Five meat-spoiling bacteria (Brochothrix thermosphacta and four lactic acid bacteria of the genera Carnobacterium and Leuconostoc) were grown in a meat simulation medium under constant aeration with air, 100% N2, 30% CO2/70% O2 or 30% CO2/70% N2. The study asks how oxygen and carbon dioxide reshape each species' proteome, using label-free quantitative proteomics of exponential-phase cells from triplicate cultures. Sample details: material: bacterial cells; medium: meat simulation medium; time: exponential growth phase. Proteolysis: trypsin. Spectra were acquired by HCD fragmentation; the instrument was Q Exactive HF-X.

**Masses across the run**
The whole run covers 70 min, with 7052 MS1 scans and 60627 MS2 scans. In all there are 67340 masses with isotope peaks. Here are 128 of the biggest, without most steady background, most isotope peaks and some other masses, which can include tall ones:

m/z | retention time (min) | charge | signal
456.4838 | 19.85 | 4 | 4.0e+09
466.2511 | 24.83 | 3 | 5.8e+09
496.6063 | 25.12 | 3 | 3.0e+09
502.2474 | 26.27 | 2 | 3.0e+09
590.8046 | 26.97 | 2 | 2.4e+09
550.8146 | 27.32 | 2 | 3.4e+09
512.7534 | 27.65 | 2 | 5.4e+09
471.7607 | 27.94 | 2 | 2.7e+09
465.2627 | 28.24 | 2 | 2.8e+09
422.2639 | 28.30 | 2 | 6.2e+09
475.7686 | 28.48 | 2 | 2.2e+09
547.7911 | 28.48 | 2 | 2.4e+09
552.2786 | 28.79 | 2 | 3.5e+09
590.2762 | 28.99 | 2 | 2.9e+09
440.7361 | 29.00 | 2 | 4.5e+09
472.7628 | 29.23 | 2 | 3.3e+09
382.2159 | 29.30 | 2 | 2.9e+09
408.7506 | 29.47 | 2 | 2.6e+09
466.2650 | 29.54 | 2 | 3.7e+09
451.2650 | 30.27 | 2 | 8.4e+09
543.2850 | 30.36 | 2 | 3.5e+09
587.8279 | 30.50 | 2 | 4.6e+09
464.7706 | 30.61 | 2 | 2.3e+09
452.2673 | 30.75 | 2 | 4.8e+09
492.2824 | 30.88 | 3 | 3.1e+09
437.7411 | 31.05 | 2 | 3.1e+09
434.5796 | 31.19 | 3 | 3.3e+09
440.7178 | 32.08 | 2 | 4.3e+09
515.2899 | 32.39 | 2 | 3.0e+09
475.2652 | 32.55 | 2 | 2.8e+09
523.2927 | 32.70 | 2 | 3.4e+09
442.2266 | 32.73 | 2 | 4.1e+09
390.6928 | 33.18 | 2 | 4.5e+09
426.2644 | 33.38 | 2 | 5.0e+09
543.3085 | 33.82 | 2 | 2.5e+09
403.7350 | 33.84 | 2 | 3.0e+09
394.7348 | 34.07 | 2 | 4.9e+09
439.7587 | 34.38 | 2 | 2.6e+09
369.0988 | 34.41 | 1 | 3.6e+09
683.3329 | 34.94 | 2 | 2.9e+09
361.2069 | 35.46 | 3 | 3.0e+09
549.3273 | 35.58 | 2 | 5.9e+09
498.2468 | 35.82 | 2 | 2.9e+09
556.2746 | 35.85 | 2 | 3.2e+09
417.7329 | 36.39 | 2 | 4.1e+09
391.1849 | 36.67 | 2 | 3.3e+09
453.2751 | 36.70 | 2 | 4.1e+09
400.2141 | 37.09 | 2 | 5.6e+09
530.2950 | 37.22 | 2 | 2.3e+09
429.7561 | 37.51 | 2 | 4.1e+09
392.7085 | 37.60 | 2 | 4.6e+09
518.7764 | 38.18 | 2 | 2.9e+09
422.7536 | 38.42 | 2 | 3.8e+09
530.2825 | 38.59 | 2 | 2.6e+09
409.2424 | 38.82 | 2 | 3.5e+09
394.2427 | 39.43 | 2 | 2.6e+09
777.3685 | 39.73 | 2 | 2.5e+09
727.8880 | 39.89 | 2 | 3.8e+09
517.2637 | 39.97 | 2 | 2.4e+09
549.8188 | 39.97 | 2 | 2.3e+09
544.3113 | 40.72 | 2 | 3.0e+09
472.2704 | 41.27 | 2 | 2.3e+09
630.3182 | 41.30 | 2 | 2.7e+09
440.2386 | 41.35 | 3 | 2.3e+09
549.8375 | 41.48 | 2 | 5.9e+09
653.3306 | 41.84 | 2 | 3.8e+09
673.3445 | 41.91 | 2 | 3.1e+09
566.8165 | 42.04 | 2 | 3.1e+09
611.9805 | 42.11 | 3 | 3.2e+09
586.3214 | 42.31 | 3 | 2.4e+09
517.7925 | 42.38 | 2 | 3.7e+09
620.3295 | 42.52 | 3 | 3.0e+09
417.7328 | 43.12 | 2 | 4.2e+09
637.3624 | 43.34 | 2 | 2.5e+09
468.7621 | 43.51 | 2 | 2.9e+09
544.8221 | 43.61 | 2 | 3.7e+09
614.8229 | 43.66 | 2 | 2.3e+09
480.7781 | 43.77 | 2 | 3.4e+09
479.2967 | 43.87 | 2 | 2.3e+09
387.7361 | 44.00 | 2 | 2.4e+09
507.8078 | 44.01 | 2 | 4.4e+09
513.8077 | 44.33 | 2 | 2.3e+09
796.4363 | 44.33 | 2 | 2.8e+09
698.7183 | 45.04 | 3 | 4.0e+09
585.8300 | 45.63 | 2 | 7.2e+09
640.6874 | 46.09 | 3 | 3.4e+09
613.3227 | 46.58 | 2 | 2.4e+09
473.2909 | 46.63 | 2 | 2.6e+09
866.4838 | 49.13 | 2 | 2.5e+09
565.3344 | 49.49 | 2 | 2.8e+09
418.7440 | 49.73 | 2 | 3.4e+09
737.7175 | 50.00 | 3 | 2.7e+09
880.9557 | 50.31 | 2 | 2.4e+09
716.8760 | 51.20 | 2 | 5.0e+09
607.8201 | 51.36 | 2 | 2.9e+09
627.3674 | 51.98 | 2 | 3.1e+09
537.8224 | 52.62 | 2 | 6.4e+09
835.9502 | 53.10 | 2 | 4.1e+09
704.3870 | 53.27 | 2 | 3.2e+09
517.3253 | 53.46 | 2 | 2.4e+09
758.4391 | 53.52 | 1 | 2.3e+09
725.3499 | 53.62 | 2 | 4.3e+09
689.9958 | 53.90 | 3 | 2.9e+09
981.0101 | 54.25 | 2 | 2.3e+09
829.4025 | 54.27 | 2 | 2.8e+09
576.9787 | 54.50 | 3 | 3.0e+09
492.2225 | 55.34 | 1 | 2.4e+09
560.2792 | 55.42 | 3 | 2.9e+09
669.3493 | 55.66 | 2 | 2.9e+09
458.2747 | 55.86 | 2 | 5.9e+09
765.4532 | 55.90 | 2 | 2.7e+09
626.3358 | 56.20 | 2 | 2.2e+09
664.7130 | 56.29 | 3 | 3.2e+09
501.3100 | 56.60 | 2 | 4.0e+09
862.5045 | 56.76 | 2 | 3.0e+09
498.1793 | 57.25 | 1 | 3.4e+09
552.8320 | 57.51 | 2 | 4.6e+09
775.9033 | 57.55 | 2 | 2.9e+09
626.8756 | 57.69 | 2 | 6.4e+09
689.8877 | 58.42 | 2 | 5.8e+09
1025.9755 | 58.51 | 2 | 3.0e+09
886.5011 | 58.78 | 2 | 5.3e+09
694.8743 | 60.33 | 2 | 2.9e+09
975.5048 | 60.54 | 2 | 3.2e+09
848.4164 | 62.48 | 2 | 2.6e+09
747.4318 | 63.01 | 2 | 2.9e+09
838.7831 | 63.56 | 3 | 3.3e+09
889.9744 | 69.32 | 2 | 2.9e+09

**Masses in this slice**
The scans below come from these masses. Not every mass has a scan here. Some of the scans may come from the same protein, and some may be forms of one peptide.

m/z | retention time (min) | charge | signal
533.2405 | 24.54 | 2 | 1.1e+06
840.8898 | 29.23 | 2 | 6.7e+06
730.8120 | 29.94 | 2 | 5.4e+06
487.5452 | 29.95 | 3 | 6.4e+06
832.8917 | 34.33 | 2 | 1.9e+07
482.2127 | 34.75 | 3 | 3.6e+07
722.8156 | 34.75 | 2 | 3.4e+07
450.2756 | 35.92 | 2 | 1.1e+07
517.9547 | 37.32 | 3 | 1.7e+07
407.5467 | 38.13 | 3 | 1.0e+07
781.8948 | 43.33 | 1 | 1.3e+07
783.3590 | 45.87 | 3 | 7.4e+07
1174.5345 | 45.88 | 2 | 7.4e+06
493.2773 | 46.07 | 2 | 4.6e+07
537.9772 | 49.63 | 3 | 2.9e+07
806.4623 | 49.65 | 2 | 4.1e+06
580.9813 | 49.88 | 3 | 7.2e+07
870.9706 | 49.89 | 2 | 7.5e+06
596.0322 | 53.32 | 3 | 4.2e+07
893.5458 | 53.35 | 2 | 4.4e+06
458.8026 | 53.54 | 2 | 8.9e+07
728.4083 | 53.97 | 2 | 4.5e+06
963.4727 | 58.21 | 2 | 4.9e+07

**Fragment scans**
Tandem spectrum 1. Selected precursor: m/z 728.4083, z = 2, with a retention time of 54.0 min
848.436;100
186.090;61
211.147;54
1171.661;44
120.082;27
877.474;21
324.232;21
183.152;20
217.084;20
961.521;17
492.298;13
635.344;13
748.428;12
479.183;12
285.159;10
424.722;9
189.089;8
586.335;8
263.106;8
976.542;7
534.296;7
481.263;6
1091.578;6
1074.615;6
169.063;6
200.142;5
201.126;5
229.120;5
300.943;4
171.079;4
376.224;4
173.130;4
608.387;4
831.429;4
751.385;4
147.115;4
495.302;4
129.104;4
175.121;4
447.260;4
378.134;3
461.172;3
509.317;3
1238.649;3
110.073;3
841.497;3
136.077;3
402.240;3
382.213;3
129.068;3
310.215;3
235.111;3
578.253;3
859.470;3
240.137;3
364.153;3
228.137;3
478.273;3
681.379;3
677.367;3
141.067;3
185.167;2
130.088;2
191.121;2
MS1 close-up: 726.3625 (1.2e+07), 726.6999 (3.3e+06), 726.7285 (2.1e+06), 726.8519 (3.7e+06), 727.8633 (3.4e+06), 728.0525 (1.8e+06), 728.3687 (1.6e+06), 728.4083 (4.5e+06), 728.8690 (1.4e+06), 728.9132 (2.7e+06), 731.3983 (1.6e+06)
Matched peaks: 120.08 -> F immonium | 169.06 -> b2-NH3 | 175.12 -> y1 | 183.15 -> int PI-CO | 186.09 -> b2 | 211.15 -> int PI | 285.16 -> b3 | 310.22 -> int VPI | 324.23 -> int PII | 382.21 -> b4 | 424.72 -> y8²⁺ | 478.27 -> b5-NH3 | 481.26 -> y9²⁺ | 492.30 -> y4 | 495.30 -> b5 | 586.34 -> y11²⁺ | 608.39 -> b6 | 751.39 -> y7 | 848.44 -> y8 | 961.52 -> y9 | 1074.62 -> y10 | 1171.66 -> y11
Proposed sequence: ANVPIIPGSDGFIR, probability 99%
From: biotin carboxylase (KII88_02100, A0AB35FXF7)
Probable co-eluting peptide: TDFDVELTSAGTAK (2+), giving 147.12 -> y1 | 217.08 -> b2 | 364.15 -> b3 | 376.22 -> y4 | 447.26 -> y5 | 479.18 -> b4 | 534.30 -> y6 | 578.25 -> b5 | 635.34 -> y7 | 748.43 -> y8 | 877.47 -> y9 | 976.54 -> y10 | 1091.58 -> y11 | 1238.65 -> y12

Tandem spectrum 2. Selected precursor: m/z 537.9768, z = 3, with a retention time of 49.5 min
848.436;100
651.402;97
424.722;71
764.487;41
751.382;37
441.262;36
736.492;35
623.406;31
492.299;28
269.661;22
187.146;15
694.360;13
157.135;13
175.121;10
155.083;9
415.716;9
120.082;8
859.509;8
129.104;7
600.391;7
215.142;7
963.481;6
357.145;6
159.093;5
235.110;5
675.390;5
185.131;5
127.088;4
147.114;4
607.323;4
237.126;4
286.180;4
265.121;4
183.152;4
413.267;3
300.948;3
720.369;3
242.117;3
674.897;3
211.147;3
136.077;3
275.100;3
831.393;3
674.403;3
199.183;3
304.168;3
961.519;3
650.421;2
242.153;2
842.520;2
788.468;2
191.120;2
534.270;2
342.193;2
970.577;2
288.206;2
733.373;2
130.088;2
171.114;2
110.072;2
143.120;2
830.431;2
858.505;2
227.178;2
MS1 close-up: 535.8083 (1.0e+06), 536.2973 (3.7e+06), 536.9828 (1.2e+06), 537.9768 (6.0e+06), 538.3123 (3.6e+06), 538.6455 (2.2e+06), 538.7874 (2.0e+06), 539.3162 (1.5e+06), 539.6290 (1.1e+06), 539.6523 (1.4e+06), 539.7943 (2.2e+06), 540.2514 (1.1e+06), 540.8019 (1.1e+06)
Against scan 1, this peptide measures about 156.11 Da heavier. The peaks in common include scan 1's y1, y4, y7, y8, y8²⁺ and y9. Shifted by that mass: scan 1's b2 to 342.19 (b3 here), b3 to 441.26 (b4 here), b5 to 651.40 (b6 here), b6 to 764.49 (b7 here).
Matched peaks: 120.08 -> F immonium | 127.09 -> int PG-CO | 155.08 -> int PG | 175.12 -> y1 | 183.15 -> int PI-CO | 199.18 -> int II-CO | 211.15 -> int PI | 227.18 -> int II | 242.12 -> int PGS | 269.66 -> b5²⁺ | 288.21 -> y2 | 304.17 -> y5²⁺ | 342.19 -> b3 | 357.15 -> int PGSD | 413.27 -> a4 | 415.72 -> y8-H2O²⁺ | 424.72 -> y8²⁺ | 441.26 -> b4 | 492.30 -> y4 | 607.32 -> y5 | 623.41 -> a6 | 651.40 -> b6 | 694.36 -> y6 | 733.37 -> y7-H2O | 736.49 -> a7 | 751.38 -> y7 | 764.49 -> b7 | 830.43 -> y8-H2O | 848.44 -> y8 | 961.52 -> y9
Proposed sequence: RANVPIIPGSDGFIR, probability 99%
From: biotin carboxylase (KII88_02100, A0AB35FXF7)

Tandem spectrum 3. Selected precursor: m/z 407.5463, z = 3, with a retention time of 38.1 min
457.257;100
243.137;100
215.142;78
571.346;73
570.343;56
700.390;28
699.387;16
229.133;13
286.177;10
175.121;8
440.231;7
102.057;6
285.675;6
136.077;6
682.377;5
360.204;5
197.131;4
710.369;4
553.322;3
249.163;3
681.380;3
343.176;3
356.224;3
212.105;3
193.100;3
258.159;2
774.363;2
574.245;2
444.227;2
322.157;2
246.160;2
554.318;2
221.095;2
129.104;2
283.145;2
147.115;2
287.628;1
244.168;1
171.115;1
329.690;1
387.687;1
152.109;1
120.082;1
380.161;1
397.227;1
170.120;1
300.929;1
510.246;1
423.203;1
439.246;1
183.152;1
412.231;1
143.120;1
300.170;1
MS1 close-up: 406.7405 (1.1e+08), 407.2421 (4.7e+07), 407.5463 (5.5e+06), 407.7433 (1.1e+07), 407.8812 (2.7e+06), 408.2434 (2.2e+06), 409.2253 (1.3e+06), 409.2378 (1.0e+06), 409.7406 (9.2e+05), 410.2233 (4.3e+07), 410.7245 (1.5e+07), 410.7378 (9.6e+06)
Matched peaks: 136.08 -> Y immonium | 143.12 -> a2 | 171.12 -> b2 | 175.12 -> y1 | 258.16 -> y2-CH4SO | 287.63 -> y4²⁺ | 322.16 -> y2 | 387.69 -> y6²⁺ | 412.23 -> y7-CH4SO²⁺ | 444.23 -> y7²⁺ | 510.25 -> y4-CH4SO | 574.25 -> y4 | 710.37 -> y6-CH4SO | 774.36 -> y6
Proposed sequence: LGYISIHDM(+15.99)R, probability 90%
From: Phosphate-binding protein (KII88_03245, A0AB35FYB1)
Probable co-eluting peptide: LELPNAR (2+), giving 243.14 -> b2 | 246.16 -> y2 | 356.22 -> b3 | 360.20 -> y3 | 457.26 -> y4 | 570.34 -> y5 | 699.39 -> y6

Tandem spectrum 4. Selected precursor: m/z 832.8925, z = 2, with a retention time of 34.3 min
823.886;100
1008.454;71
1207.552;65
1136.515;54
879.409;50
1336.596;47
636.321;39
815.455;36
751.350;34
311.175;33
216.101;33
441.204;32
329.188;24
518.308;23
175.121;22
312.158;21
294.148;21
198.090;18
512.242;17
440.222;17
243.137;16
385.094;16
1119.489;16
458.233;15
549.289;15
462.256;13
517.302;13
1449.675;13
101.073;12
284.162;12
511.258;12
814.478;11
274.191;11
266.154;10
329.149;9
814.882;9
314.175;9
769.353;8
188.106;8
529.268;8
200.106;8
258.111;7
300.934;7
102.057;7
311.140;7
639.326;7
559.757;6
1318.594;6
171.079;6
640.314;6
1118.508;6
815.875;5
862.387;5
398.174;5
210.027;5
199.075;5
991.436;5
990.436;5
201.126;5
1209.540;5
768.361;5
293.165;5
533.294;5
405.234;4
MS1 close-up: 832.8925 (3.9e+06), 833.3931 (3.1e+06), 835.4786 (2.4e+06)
Matched peaks: 101.07 -> a1 | 102.06 -> E immonium | 175.12 -> y1 | 188.11 -> a2 | 198.09 -> b2-H2O | 199.08 -> b2-NH3 | 200.11 -> int AQ | 201.13 -> int SI | 216.10 -> b2 | 243.14 -> int IE | 258.11 -> int QE | 274.19 -> y2 | 311.14 -> int EAQ-H2O | 311.18 -> b3-H2O | 312.16 -> b3-NH3 | 314.18 -> int IEA | 329.15 -> int EAQ | 329.19 -> b3 | 405.23 -> y3 | 440.22 -> b4-H2O | 441.20 -> b4-NH3 | 458.23 -> b4 | 462.26 -> y4 | 511.26 -> b5-H2O | 512.24 -> b5-NH3 | 529.27 -> b5 | 549.29 -> y5 | 559.76 -> y10-H2O²⁺ | 636.32 -> y6 | 751.35 -> y7 | 768.36 -> b7-H2O | 769.35 -> b7-NH3 | 823.89 -> precursor-H2O²⁺ | 862.39 -> y8-NH3 | 879.41 -> y8 | 990.44 -> y9-H2O | 991.44 -> y9-NH3 | 1008.45 -> y9 | 1118.51 -> y10-H2O | 1119.49 -> y10-NH3 | 1136.52 -> y10 | 1207.55 -> y11 | 1318.59 -> y12-H2O | 1336.60 -> y12 | 1449.68 -> y13
Proposed sequence: QSIEAQEQDSSGMVR, probability 99%
From: Phosphate-binding protein (KII88_03245, A0AB35FYB1)

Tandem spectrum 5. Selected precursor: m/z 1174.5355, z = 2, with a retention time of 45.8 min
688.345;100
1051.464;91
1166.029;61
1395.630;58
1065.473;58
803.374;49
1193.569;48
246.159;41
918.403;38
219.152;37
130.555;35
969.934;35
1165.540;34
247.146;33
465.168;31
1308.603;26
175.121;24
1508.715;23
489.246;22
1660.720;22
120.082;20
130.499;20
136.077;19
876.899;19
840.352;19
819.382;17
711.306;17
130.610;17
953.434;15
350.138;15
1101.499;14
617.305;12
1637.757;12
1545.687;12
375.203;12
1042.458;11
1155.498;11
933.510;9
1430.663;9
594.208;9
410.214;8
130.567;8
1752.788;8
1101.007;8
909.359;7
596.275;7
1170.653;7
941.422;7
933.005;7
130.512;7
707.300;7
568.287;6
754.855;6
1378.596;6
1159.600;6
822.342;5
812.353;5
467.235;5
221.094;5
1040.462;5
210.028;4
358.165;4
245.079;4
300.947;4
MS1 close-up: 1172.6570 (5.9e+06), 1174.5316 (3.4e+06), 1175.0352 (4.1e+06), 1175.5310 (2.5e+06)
Matched peaks: 120.08 -> F immonium | 136.08 -> Y immonium | 175.12 -> y1 | 219.15 -> a2 | 221.09 -> int YG | 245.08 -> int ED | 246.16 -> y2 | 247.15 -> b2 | 350.14 -> int YGE | 358.17 -> int DEL | 375.20 -> y3 | 410.21 -> b3 | 465.17 -> int YGED | 467.24 -> b4 | 489.25 -> y4 | 568.29 -> a5 | 596.28 -> b5 | 617.31 -> y5 | 688.35 -> y6 | 711.31 -> b6 | 754.86 -> y13²⁺ | 803.37 -> y7 | 812.35 -> a7 | 819.38 -> y14²⁺ | 822.34 -> b7-H2O | 840.35 -> b7 | 876.90 -> y15²⁺ | 918.40 -> y8 | 941.42 -> y16²⁺ | 953.43 -> b8 | 969.93 -> y17²⁺ | 1040.46 -> b9 | 1042.46 -> y18-H2O²⁺ | 1051.46 -> y18²⁺ | 1065.47 -> y9 | 1101.01 -> y19²⁺ | 1101.50 -> y19²⁺ 13C | 1155.50 -> b10 | 1166.03 -> precursor-NH3²⁺ | 1193.57 -> y10 | 1308.60 -> y11 | 1378.60 -> y12-NH3 | 1395.63 -> y12 | 1430.66 -> b12 | 1508.72 -> y13 | 1545.69 -> b13 | 1637.76 -> y14 | 1660.72 -> b14 | 1752.79 -> y15
Proposed sequence: FVYGEDELSDKFDDAQNEAR, probability 99%
From: biotin carboxylase (KII88_02100, A0AB35FXF7)

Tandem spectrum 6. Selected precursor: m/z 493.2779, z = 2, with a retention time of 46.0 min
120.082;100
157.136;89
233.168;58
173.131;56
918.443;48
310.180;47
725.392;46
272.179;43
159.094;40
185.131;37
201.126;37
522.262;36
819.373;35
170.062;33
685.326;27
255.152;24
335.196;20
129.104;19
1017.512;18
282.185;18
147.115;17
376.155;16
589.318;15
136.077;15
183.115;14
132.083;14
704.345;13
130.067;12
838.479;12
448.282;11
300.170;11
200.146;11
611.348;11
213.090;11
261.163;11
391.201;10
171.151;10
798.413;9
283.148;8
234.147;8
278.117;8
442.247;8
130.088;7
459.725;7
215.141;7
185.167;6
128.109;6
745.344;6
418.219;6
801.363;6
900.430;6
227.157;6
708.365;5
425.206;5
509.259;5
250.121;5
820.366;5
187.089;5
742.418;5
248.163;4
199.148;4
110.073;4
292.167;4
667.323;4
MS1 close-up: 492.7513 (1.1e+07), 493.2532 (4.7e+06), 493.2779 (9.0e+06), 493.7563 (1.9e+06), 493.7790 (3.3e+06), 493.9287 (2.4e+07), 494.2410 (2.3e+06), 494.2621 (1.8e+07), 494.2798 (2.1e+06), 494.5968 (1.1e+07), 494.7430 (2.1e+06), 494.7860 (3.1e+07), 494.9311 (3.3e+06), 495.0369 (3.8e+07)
Matched peaks: 120.08 -> F immonium | 129.10 -> y1-H2O | 130.09 -> y1-NH3 | 136.08 -> Y immonium | 147.12 -> y1 | 233.17 -> a2 | 234.15 -> y2 | 261.16 -> b2 | 335.20 -> y3 | 391.20 -> int LNY | 448.28 -> y4 | 611.35 -> y5 | 708.37 -> y6-NH3 | 725.39 -> y6 | 838.48 -> y7
Proposed sequence: FLNYLTSK, probability 99%
From: Phosphate-binding protein (KII88_03245, A0AB35FYB1)
Probable co-eluting peptide: WLYPDYK (2+), giving 310.18 -> y2 | 425.21 -> y3 | 522.26 -> y4 | 685.33 -> y5 | 798.41 -> y6

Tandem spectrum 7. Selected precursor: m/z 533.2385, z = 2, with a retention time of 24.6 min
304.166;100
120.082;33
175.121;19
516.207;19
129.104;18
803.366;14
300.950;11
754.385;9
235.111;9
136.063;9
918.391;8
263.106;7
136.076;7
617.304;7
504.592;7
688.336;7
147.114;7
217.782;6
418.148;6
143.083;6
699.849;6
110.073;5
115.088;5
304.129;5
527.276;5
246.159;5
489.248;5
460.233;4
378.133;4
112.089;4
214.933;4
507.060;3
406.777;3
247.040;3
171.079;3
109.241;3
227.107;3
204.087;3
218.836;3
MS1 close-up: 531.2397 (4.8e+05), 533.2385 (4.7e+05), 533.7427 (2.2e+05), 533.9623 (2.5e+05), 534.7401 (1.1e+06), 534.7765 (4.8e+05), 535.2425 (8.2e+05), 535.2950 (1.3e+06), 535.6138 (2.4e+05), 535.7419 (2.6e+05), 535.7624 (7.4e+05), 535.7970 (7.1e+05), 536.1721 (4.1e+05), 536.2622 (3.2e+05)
Compared with scan 5, this peptide measures about 1282.59 Da lighter. Shared peaks include that scan's y1, y2, y4, y5, y6, y7 and y8. Shifted by that mass: scan 5's b14 to 378.13 (b3 here).
Matched peaks: 112.09 -> R-NH3 immonium | 120.08 -> F immonium | 175.12 -> y1 | 235.11 -> a2 | 246.16 -> y2 | 263.11 -> b2 | 378.13 -> b3 | 489.25 -> y4 | 617.30 -> y5 | 688.34 -> y6 | 803.37 -> y7 | 918.39 -> y8
Proposed sequence: FDDAQNEAR, probability 99%
From: biotin carboxylase (KII88_02100, A0AB35FXF7)

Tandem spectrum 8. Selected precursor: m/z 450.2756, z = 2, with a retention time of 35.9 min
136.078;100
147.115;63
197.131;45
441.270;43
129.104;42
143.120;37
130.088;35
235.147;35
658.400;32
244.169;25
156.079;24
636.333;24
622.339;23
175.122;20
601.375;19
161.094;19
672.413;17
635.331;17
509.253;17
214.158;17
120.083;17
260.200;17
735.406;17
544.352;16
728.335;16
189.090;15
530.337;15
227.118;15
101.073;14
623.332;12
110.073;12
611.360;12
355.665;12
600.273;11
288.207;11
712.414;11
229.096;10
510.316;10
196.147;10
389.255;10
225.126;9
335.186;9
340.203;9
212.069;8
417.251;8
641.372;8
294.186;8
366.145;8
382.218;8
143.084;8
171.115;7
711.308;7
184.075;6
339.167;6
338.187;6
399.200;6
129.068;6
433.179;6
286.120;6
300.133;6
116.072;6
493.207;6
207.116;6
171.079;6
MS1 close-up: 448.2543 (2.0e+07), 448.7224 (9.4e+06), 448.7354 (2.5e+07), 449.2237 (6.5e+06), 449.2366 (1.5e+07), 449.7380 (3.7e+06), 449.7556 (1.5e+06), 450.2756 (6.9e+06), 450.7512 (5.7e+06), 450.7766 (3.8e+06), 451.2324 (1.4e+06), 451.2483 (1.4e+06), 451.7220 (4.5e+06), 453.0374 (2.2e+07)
Matched peaks: 101.07 -> a1 | 129.10 -> y1-H2O | 130.09 -> y1-NH3 | 147.12 -> y1 | 214.16 -> a2 | 225.13 -> b2-NH3 | 244.17 -> y4²⁺ | 260.20 -> y2 | 286.12 -> int NGN | 338.19 -> b3-H2O | 339.17 -> b3-NH3 | 441.27 -> precursor-H2O²⁺ | 509.25 -> b5-H2O | 544.35 -> y5 | 622.34 -> b6-H2O | 641.37 -> y6-NH3 | 658.40 -> y6
Proposed sequence: QLNGNIIK, probability 99%
From: Phosphate-binding protein (KII88_03245, A0AB35FYB1)

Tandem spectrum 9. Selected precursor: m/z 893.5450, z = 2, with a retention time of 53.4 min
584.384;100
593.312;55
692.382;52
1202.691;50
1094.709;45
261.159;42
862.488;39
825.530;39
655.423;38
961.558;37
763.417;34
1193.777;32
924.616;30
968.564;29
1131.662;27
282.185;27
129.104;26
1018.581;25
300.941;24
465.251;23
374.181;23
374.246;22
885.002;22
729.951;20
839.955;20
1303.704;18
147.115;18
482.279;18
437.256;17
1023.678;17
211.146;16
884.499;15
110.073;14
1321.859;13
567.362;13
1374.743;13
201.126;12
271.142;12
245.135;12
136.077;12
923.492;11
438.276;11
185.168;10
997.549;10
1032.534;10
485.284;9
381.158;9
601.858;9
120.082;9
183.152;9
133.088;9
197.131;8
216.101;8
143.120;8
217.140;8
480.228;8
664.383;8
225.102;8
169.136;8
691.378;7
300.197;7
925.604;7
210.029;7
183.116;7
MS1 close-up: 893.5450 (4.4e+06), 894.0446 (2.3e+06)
Matched peaks: 110.07 -> H immonium | 129.10 -> y1-H2O | 147.12 -> y1 | 183.15 -> int PL-CO | 185.17 -> a2 | 211.15 -> int PL | 261.16 -> y2 | 282.19 -> int IAP | 300.20 -> a3 | 374.25 -> y3 | 381.16 -> int DHQ | 437.26 -> a4 | 438.28 -> int PLLN | 465.25 -> b4 | 480.23 -> int VDHQ | 567.36 -> y5-NH3 | 584.38 -> y5 | 593.31 -> b5 | 601.86 -> b12²⁺ | 655.42 -> y6 | 664.38 -> a6 | 692.38 -> b6 | 729.95 -> y14²⁺ | 763.42 -> b7 | 825.53 -> y8 | 862.49 -> b8 | 961.56 -> b9 | 1018.58 -> b10 | 1023.68 -> y10 | 1094.71 -> y11 | 1131.66 -> b11 | 1193.78 -> y12
Proposed sequence: LVDHQVAVVGIAPLLNK, probability 99%
From: Phosphate-binding protein (KII88_03245, A0AB35FYB1)

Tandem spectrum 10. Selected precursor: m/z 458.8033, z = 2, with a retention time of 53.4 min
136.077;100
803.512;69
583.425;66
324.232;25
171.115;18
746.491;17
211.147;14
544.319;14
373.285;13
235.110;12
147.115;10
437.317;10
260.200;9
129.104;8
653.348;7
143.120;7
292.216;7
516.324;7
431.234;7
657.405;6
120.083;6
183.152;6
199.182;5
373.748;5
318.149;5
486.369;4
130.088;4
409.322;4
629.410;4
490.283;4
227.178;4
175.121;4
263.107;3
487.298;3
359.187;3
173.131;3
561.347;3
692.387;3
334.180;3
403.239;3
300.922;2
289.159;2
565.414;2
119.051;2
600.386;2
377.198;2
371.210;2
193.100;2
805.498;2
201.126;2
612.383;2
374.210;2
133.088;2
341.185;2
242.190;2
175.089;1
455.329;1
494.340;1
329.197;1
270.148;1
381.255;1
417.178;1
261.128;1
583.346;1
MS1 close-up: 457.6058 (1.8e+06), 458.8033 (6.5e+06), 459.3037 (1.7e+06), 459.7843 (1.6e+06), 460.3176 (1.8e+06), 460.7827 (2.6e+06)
Matched peaks: 129.10 -> y1-H2O | 130.09 -> y1-NH3 | 136.08 -> Y immonium | 143.12 -> a2 | 147.12 -> y1 | 171.12 -> b2 | 183.15 -> int PL-CO | 199.18 -> int LL-CO | 211.15 -> int PL | 227.18 -> int LL | 242.19 -> y2-H2O | 260.20 -> y2 | 261.13 -> int YP | 292.22 -> y5²⁺ | 318.15 -> int GYP | 324.23 -> int PLL | 334.18 -> b3 | 373.29 -> y3 | 373.75 -> y6²⁺ | 374.21 -> int YPL | 403.24 -> a4 | 431.23 -> b4 | 437.32 -> int PLLL | 486.37 -> y4 | 487.30 -> int YPLL | 516.32 -> a5 | 544.32 -> b5 | 583.43 -> y5 | 629.41 -> a6 | 657.41 -> b6 | 746.49 -> y6 | 803.51 -> y7
Proposed sequence: IGYPLLLK, probability 99%
From: biotin carboxylase (KII88_02100, A0AB35FXF7)

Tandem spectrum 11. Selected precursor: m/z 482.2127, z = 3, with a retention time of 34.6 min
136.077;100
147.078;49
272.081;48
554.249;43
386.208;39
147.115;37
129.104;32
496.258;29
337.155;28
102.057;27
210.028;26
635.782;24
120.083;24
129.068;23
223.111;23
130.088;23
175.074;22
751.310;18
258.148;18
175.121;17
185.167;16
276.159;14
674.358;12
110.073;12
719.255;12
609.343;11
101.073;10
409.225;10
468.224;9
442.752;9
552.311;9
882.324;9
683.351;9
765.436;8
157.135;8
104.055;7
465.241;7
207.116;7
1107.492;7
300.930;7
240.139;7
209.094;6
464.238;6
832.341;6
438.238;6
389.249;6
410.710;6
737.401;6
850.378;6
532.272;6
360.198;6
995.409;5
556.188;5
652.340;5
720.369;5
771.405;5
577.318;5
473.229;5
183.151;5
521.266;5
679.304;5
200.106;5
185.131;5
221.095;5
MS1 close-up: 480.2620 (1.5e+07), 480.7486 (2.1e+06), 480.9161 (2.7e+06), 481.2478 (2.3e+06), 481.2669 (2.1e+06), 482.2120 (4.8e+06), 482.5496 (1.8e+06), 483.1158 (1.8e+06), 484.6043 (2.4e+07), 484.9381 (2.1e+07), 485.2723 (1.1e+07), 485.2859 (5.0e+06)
Matched peaks: 102.06 -> E immonium | 104.06 -> M immonium | 110.07 -> H immonium | 129.10 -> y1-H2O | 130.09 -> y1-NH3 | 136.08 -> Y immonium | 147.08 -> a2 | 147.12 -> y1 | 175.07 -> b2 | 258.15 -> y2-H2O | 276.16 -> y2 | 410.71 -> y6²⁺ | 468.22 -> y7²⁺ | 552.31 -> y4 | 554.25 -> y9²⁺ | 635.78 -> y10²⁺ | 679.30 -> y11²⁺ | 683.35 -> y5 | 1107.49 -> y9
Proposed sequence: SSYGDDHMYIEK, probability 99%
From: biotin carboxylase (KII88_02100, A0AB35FXF7)

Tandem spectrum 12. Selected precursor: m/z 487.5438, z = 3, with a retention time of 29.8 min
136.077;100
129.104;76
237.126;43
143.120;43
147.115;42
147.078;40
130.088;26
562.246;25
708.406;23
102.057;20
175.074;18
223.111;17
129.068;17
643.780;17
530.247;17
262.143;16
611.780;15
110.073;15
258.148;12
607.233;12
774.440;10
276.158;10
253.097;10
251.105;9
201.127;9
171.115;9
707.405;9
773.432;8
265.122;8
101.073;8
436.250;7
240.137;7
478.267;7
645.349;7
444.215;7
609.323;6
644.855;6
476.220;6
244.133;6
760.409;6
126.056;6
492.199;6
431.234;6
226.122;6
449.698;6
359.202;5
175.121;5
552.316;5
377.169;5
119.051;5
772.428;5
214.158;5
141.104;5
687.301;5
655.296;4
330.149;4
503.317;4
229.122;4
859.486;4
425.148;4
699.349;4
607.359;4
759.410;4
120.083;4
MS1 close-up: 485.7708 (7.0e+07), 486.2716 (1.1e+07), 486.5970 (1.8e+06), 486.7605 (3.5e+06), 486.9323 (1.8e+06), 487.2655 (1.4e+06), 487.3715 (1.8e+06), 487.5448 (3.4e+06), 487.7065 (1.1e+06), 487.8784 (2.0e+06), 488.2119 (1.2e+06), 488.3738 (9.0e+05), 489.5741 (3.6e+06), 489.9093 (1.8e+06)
Compared with scan 11, this peptide measures about 15.99 Da heavier. Shared peaks include scan 11's b2, y1, y2 and y4. Moved by the same mass, divided by the ion's charge: scan 11's y5 to 699.35, y7²⁺ to 476.22, y9²⁺ to 562.25, y10²⁺ to 643.78, y11²⁺ to 687.30.
Matched peaks: 102.06 -> E immonium | 110.07 -> H immonium | 129.10 -> y1-H2O | 130.09 -> y1-NH3 | 136.08 -> Y immonium | 147.08 -> a2 | 147.12 -> y1 | 175.07 -> b2 | 258.15 -> y2-H2O | 276.16 -> y2 | 425.15 -> int GDDH | 476.22 -> y7²⁺ | 530.25 -> y9-CH4SO²⁺ | 552.32 -> y4 | 562.25 -> y9²⁺ | 611.78 -> y10-CH4SO²⁺ | 643.78 -> y10²⁺ | 655.30 -> y11-CH4SO²⁺ | 687.30 -> y11²⁺ | 699.35 -> y5
Proposed sequence: SSYGDDHM(+15.99)YIEK, probability 99%
From: biotin carboxylase (KII88_02100, A0AB35FXF7)

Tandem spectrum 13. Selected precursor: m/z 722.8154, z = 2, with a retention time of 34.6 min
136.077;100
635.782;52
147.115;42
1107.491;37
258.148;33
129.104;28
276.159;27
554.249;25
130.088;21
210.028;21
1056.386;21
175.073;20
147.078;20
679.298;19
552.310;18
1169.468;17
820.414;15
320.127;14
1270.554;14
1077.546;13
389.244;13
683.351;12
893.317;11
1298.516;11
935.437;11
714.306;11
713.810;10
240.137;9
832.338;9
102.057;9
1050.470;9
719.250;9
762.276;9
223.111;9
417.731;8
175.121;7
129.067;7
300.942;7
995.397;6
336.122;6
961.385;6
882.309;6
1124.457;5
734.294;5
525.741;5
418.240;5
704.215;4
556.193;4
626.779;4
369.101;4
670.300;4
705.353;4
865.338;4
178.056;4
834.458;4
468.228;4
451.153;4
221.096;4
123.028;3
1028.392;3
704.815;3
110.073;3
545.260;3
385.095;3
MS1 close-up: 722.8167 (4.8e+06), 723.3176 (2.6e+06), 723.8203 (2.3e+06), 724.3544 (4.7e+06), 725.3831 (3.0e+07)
Same neutral mass as scan 11, at another charge and at about the same time. The peaks in common include scan 11's y2, y4, y5, y7²⁺, y9, y9²⁺, y10²⁺ and y11²⁺.
Matched peaks: 102.06 -> E immonium | 110.07 -> H immonium | 129.10 -> y1-H2O | 130.09 -> y1-NH3 | 136.08 -> Y immonium | 147.08 -> a2 | 147.12 -> y1 | 175.07 -> b2 | 221.10 -> int YG | 258.15 -> y2-H2O | 276.16 -> y2 | 320.13 -> b3-H2O | 336.12 -> int YGD | 389.24 -> y3 | 451.15 -> int YGDD | 468.23 -> y7²⁺ | 525.74 -> y8²⁺ | 545.26 -> int HMYI | 552.31 -> y4 | 554.25 -> y9²⁺ | 626.78 -> y10-H2O²⁺ | 635.78 -> y10²⁺ | 670.30 -> y11-H2O²⁺ | 679.30 -> y11²⁺ | 683.35 -> y5 | 713.81 -> precursor-H2O²⁺ | 714.31 -> precursor-NH3²⁺ | 762.28 -> b7 | 820.41 -> y6 | 893.32 -> b8 | 935.44 -> y7 | 1028.39 -> a9 | 1050.47 -> y8 | 1056.39 -> b9 | 1107.49 -> y9 | 1169.47 -> b10 | 1270.55 -> y10 | 1298.52 -> b11
Proposed sequence: SSYGDDHMYIEK, probability 99%
From: biotin carboxylase (KII88_02100, A0AB35FXF7)

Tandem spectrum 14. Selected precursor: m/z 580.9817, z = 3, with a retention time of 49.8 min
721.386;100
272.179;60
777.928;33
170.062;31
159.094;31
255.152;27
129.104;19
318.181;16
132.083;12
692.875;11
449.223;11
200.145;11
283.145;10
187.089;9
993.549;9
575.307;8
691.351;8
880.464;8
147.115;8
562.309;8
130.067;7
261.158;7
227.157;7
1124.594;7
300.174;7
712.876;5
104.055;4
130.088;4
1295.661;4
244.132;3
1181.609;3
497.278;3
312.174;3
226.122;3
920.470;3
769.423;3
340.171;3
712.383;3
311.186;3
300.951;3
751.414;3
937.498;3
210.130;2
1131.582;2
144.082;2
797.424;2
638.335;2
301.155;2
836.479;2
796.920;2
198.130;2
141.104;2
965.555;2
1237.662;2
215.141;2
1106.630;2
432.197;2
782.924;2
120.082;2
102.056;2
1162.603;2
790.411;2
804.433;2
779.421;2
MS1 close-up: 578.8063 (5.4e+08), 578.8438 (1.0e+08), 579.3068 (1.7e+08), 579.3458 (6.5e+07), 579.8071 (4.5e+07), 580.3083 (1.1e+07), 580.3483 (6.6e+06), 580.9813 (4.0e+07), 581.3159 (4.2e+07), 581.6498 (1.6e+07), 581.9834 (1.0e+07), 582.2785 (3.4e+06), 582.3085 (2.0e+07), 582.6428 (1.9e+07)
Matched peaks: 102.06 -> E immonium | 104.06 -> M immonium | 129.10 -> y1-H2O | 130.09 -> y1-NH3 | 147.12 -> y1 | 159.09 -> W immonium | 215.14 -> int TI | 244.13 -> y2-NH3 | 261.16 -> y2 | 272.18 -> a2 | 300.17 -> b2 | 301.16 -> y3-NH3 | 311.19 -> int GPR | 318.18 -> y3 | 432.20 -> y4-NH3 | 449.22 -> y4 | 562.31 -> y5 | 575.31 -> precursor-NH3³⁺ | 691.35 -> y6 | 692.88 -> y12²⁺ | 712.38 -> b12²⁺ | 712.88 -> y13-NH3²⁺ | 721.39 -> y13²⁺ | 777.93 -> y14²⁺ | 804.43 -> y7 | 920.47 -> b8-NH3 | 937.50 -> b8 | 1131.58 -> y10 | 1162.60 -> b10-NH3
Proposed sequence: WIGPRPETIELMGNK, probability 99%
From: biotin carboxylase (KII88_02100, A0AB35FXF7)

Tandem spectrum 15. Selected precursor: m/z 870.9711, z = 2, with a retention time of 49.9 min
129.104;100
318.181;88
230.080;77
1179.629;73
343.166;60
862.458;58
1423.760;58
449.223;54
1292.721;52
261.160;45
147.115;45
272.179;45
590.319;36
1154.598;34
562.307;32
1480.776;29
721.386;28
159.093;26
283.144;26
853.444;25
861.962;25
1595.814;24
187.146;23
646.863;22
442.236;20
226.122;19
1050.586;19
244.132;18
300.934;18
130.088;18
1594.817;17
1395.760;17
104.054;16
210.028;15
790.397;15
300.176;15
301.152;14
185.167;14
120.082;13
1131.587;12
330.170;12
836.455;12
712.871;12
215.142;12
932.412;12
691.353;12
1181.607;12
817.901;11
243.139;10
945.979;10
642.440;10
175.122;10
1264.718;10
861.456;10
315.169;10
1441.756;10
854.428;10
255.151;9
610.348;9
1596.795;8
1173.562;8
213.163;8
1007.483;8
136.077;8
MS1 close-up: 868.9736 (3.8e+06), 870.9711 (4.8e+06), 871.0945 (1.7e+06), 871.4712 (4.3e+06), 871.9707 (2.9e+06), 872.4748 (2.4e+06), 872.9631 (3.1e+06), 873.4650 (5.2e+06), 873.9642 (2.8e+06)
The same neutral mass as scan 14, at another charge and at about the same time. The peaks in common include scan 14's y1, y2, y3, y4, y5, y6, y10 and y13²⁺.
Matched peaks: 104.05 -> M immonium | 129.10 -> y1-H2O | 130.09 -> y1-NH3 | 147.12 -> y1 | 159.09 -> W immonium | 187.15 -> int TI-CO | 215.14 -> int TI | 244.13 -> y2-NH3 | 261.16 -> y2 | 272.18 -> a2 | 300.18 -> b2 | 301.15 -> y3-NH3 | 318.18 -> y3 | 449.22 -> y4 | 562.31 -> y5 | 590.32 -> b10²⁺ | 610.35 -> b5 | 646.86 -> b11²⁺ | 691.35 -> y6 | 712.87 -> y13-NH3²⁺ | 721.39 -> y13²⁺ | 836.46 -> b7 | 861.96 -> precursor-H2O²⁺ | 862.46 -> precursor-NH3²⁺ | 1050.59 -> b9 | 1131.59 -> y10 | 1179.63 -> b10 | 1264.72 -> a11 | 1292.72 -> b11 | 1395.76 -> a12 | 1423.76 -> b12 | 1441.76 -> y13 | 1480.78 -> b13 | 1594.82 -> b14 | 1595.81 -> b14 13C
Proposed sequence: WIGPRPETIELMGNK, probability 99%
From: biotin carboxylase (KII88_02100, A0AB35FXF7)

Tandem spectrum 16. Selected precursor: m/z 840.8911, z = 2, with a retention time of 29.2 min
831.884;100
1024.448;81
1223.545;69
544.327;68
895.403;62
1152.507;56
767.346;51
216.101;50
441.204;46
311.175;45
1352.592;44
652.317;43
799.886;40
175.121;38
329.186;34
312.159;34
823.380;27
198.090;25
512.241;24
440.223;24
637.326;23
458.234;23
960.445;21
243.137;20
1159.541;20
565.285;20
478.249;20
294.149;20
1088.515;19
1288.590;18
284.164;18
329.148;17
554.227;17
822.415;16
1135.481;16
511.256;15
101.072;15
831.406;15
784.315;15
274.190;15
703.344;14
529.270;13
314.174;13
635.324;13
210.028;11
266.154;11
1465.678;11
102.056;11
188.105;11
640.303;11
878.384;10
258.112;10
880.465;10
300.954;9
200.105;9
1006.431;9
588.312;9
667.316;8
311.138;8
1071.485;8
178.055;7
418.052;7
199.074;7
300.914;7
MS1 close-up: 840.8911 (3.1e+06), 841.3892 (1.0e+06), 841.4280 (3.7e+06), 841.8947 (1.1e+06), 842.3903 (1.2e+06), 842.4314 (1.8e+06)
Against scan 4, this peptide measures about 16.00 Da heavier. Shared peaks include that scan's b2, b3, b4, b5, y1 and y2. Shifted by that mass: that scan's y4 to 478.25, y5 to 565.29, y6 to 652.32, y7 to 767.35, y8 to 895.40.
Matched peaks: 101.07 -> a1 | 102.06 -> E immonium | 175.12 -> y1 | 188.11 -> a2 | 198.09 -> b2-H2O | 199.07 -> b2-NH3 | 200.11 -> int AQ | 216.10 -> b2 | 243.14 -> int IE | 258.11 -> int QE | 274.19 -> y2 | 311.14 -> int EAQ-H2O | 311.18 -> b3-H2O | 312.16 -> b3-NH3 | 314.17 -> int IEA | 329.15 -> int EAQ | 329.19 -> b3 | 440.22 -> b4-H2O | 441.20 -> b4-NH3 | 458.23 -> b4 | 478.25 -> y4 | 511.26 -> b5-H2O | 512.24 -> b5-NH3 | 529.27 -> b5 | 565.29 -> y5 | 640.30 -> b6-NH3 | 652.32 -> y6 | 703.34 -> y7-CH4SO | 767.35 -> y7 | 831.41 -> y8-CH4SO | 831.88 -> precursor-H2O²⁺ | 878.38 -> y8-NH3 | 895.40 -> y8 | 960.45 -> y9-CH4SO | 1006.43 -> y9-H2O | 1024.45 -> y9 | 1088.52 -> y10-CH4SO | 1135.48 -> y10-NH3 | 1152.51 -> y10 | 1223.55 -> y11 | 1288.59 -> y12-CH4SO | 1352.59 -> y12 | 1465.68 -> y13
Proposed sequence: QSIEAQEQDSSGM(+15.99)VR, probability 99%
From: Phosphate-binding protein (KII88_03245, A0AB35FYB1)

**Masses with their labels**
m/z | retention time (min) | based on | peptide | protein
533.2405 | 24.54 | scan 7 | FDDAQNEAR | biotin carboxylase (A0AB35FXF7)
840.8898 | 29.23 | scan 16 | QSIEAQEQDSSGM(+15.99)VR | Phosphate-binding protein (A0AB35FYB1)
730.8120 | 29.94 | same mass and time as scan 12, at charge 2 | SSYGDDHM(+15.99)YIEK | biotin carboxylase (A0AB35FXF7)
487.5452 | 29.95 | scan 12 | SSYGDDHM(+15.99)YIEK | biotin carboxylase (A0AB35FXF7)
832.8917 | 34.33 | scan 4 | QSIEAQEQDSSGMVR | Phosphate-binding protein (A0AB35FYB1)
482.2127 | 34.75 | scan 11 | SSYGDDHMYIEK | biotin carboxylase (A0AB35FXF7)
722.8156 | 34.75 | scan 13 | SSYGDDHMYIEK | biotin carboxylase (A0AB35FXF7)
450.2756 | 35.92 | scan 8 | QLNGNIIK | Phosphate-binding protein (A0AB35FYB1)
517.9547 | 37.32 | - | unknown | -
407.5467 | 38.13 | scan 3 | LGYISIHDM(+15.99)R | Phosphate-binding protein (A0AB35FYB1)
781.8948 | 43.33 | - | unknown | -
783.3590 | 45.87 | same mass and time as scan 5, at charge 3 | FVYGEDELSDKFDDAQNEAR | biotin carboxylase (A0AB35FXF7)
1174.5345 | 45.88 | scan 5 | FVYGEDELSDKFDDAQNEAR | biotin carboxylase (A0AB35FXF7)
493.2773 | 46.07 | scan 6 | FLNYLTSK | Phosphate-binding protein (A0AB35FYB1)
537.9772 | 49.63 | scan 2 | RANVPIIPGSDGFIR | biotin carboxylase (A0AB35FXF7)
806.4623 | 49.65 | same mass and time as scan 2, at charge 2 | RANVPIIPGSDGFIR | biotin carboxylase (A0AB35FXF7)
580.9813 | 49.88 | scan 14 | WIGPRPETIELMGNK | biotin carboxylase (A0AB35FXF7)
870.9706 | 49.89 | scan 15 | WIGPRPETIELMGNK | biotin carboxylase (A0AB35FXF7)
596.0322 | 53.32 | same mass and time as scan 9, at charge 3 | LVDHQVAVVGIAPLLNK | Phosphate-binding protein (A0AB35FYB1)
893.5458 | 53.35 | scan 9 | LVDHQVAVVGIAPLLNK | Phosphate-binding protein (A0AB35FYB1)
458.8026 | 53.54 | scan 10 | IGYPLLLK | biotin carboxylase (A0AB35FXF7)
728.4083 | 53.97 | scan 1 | ANVPIIPGSDGFIR | biotin carboxylase (A0AB35FXF7)
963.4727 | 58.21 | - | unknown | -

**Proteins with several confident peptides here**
- Scans 1, 2, 5, 7, 10, 11, 12, 13, 14 and 15: 7 peptides of biotin carboxylase (KII88_02100, A0AB35FXF7). These scans cover residues 102-116, 125-139, 151-158 and 170-201 of its 458 residues.
- Scans 3, 4, 6, 8, 9 and 16: 5 peptides of Phosphate-binding protein (KII88_03245, A0AB35FYB1). These scans cover residues 105-121, 178-192, 255-262, 272-281 and 285-292 of its 293 residues.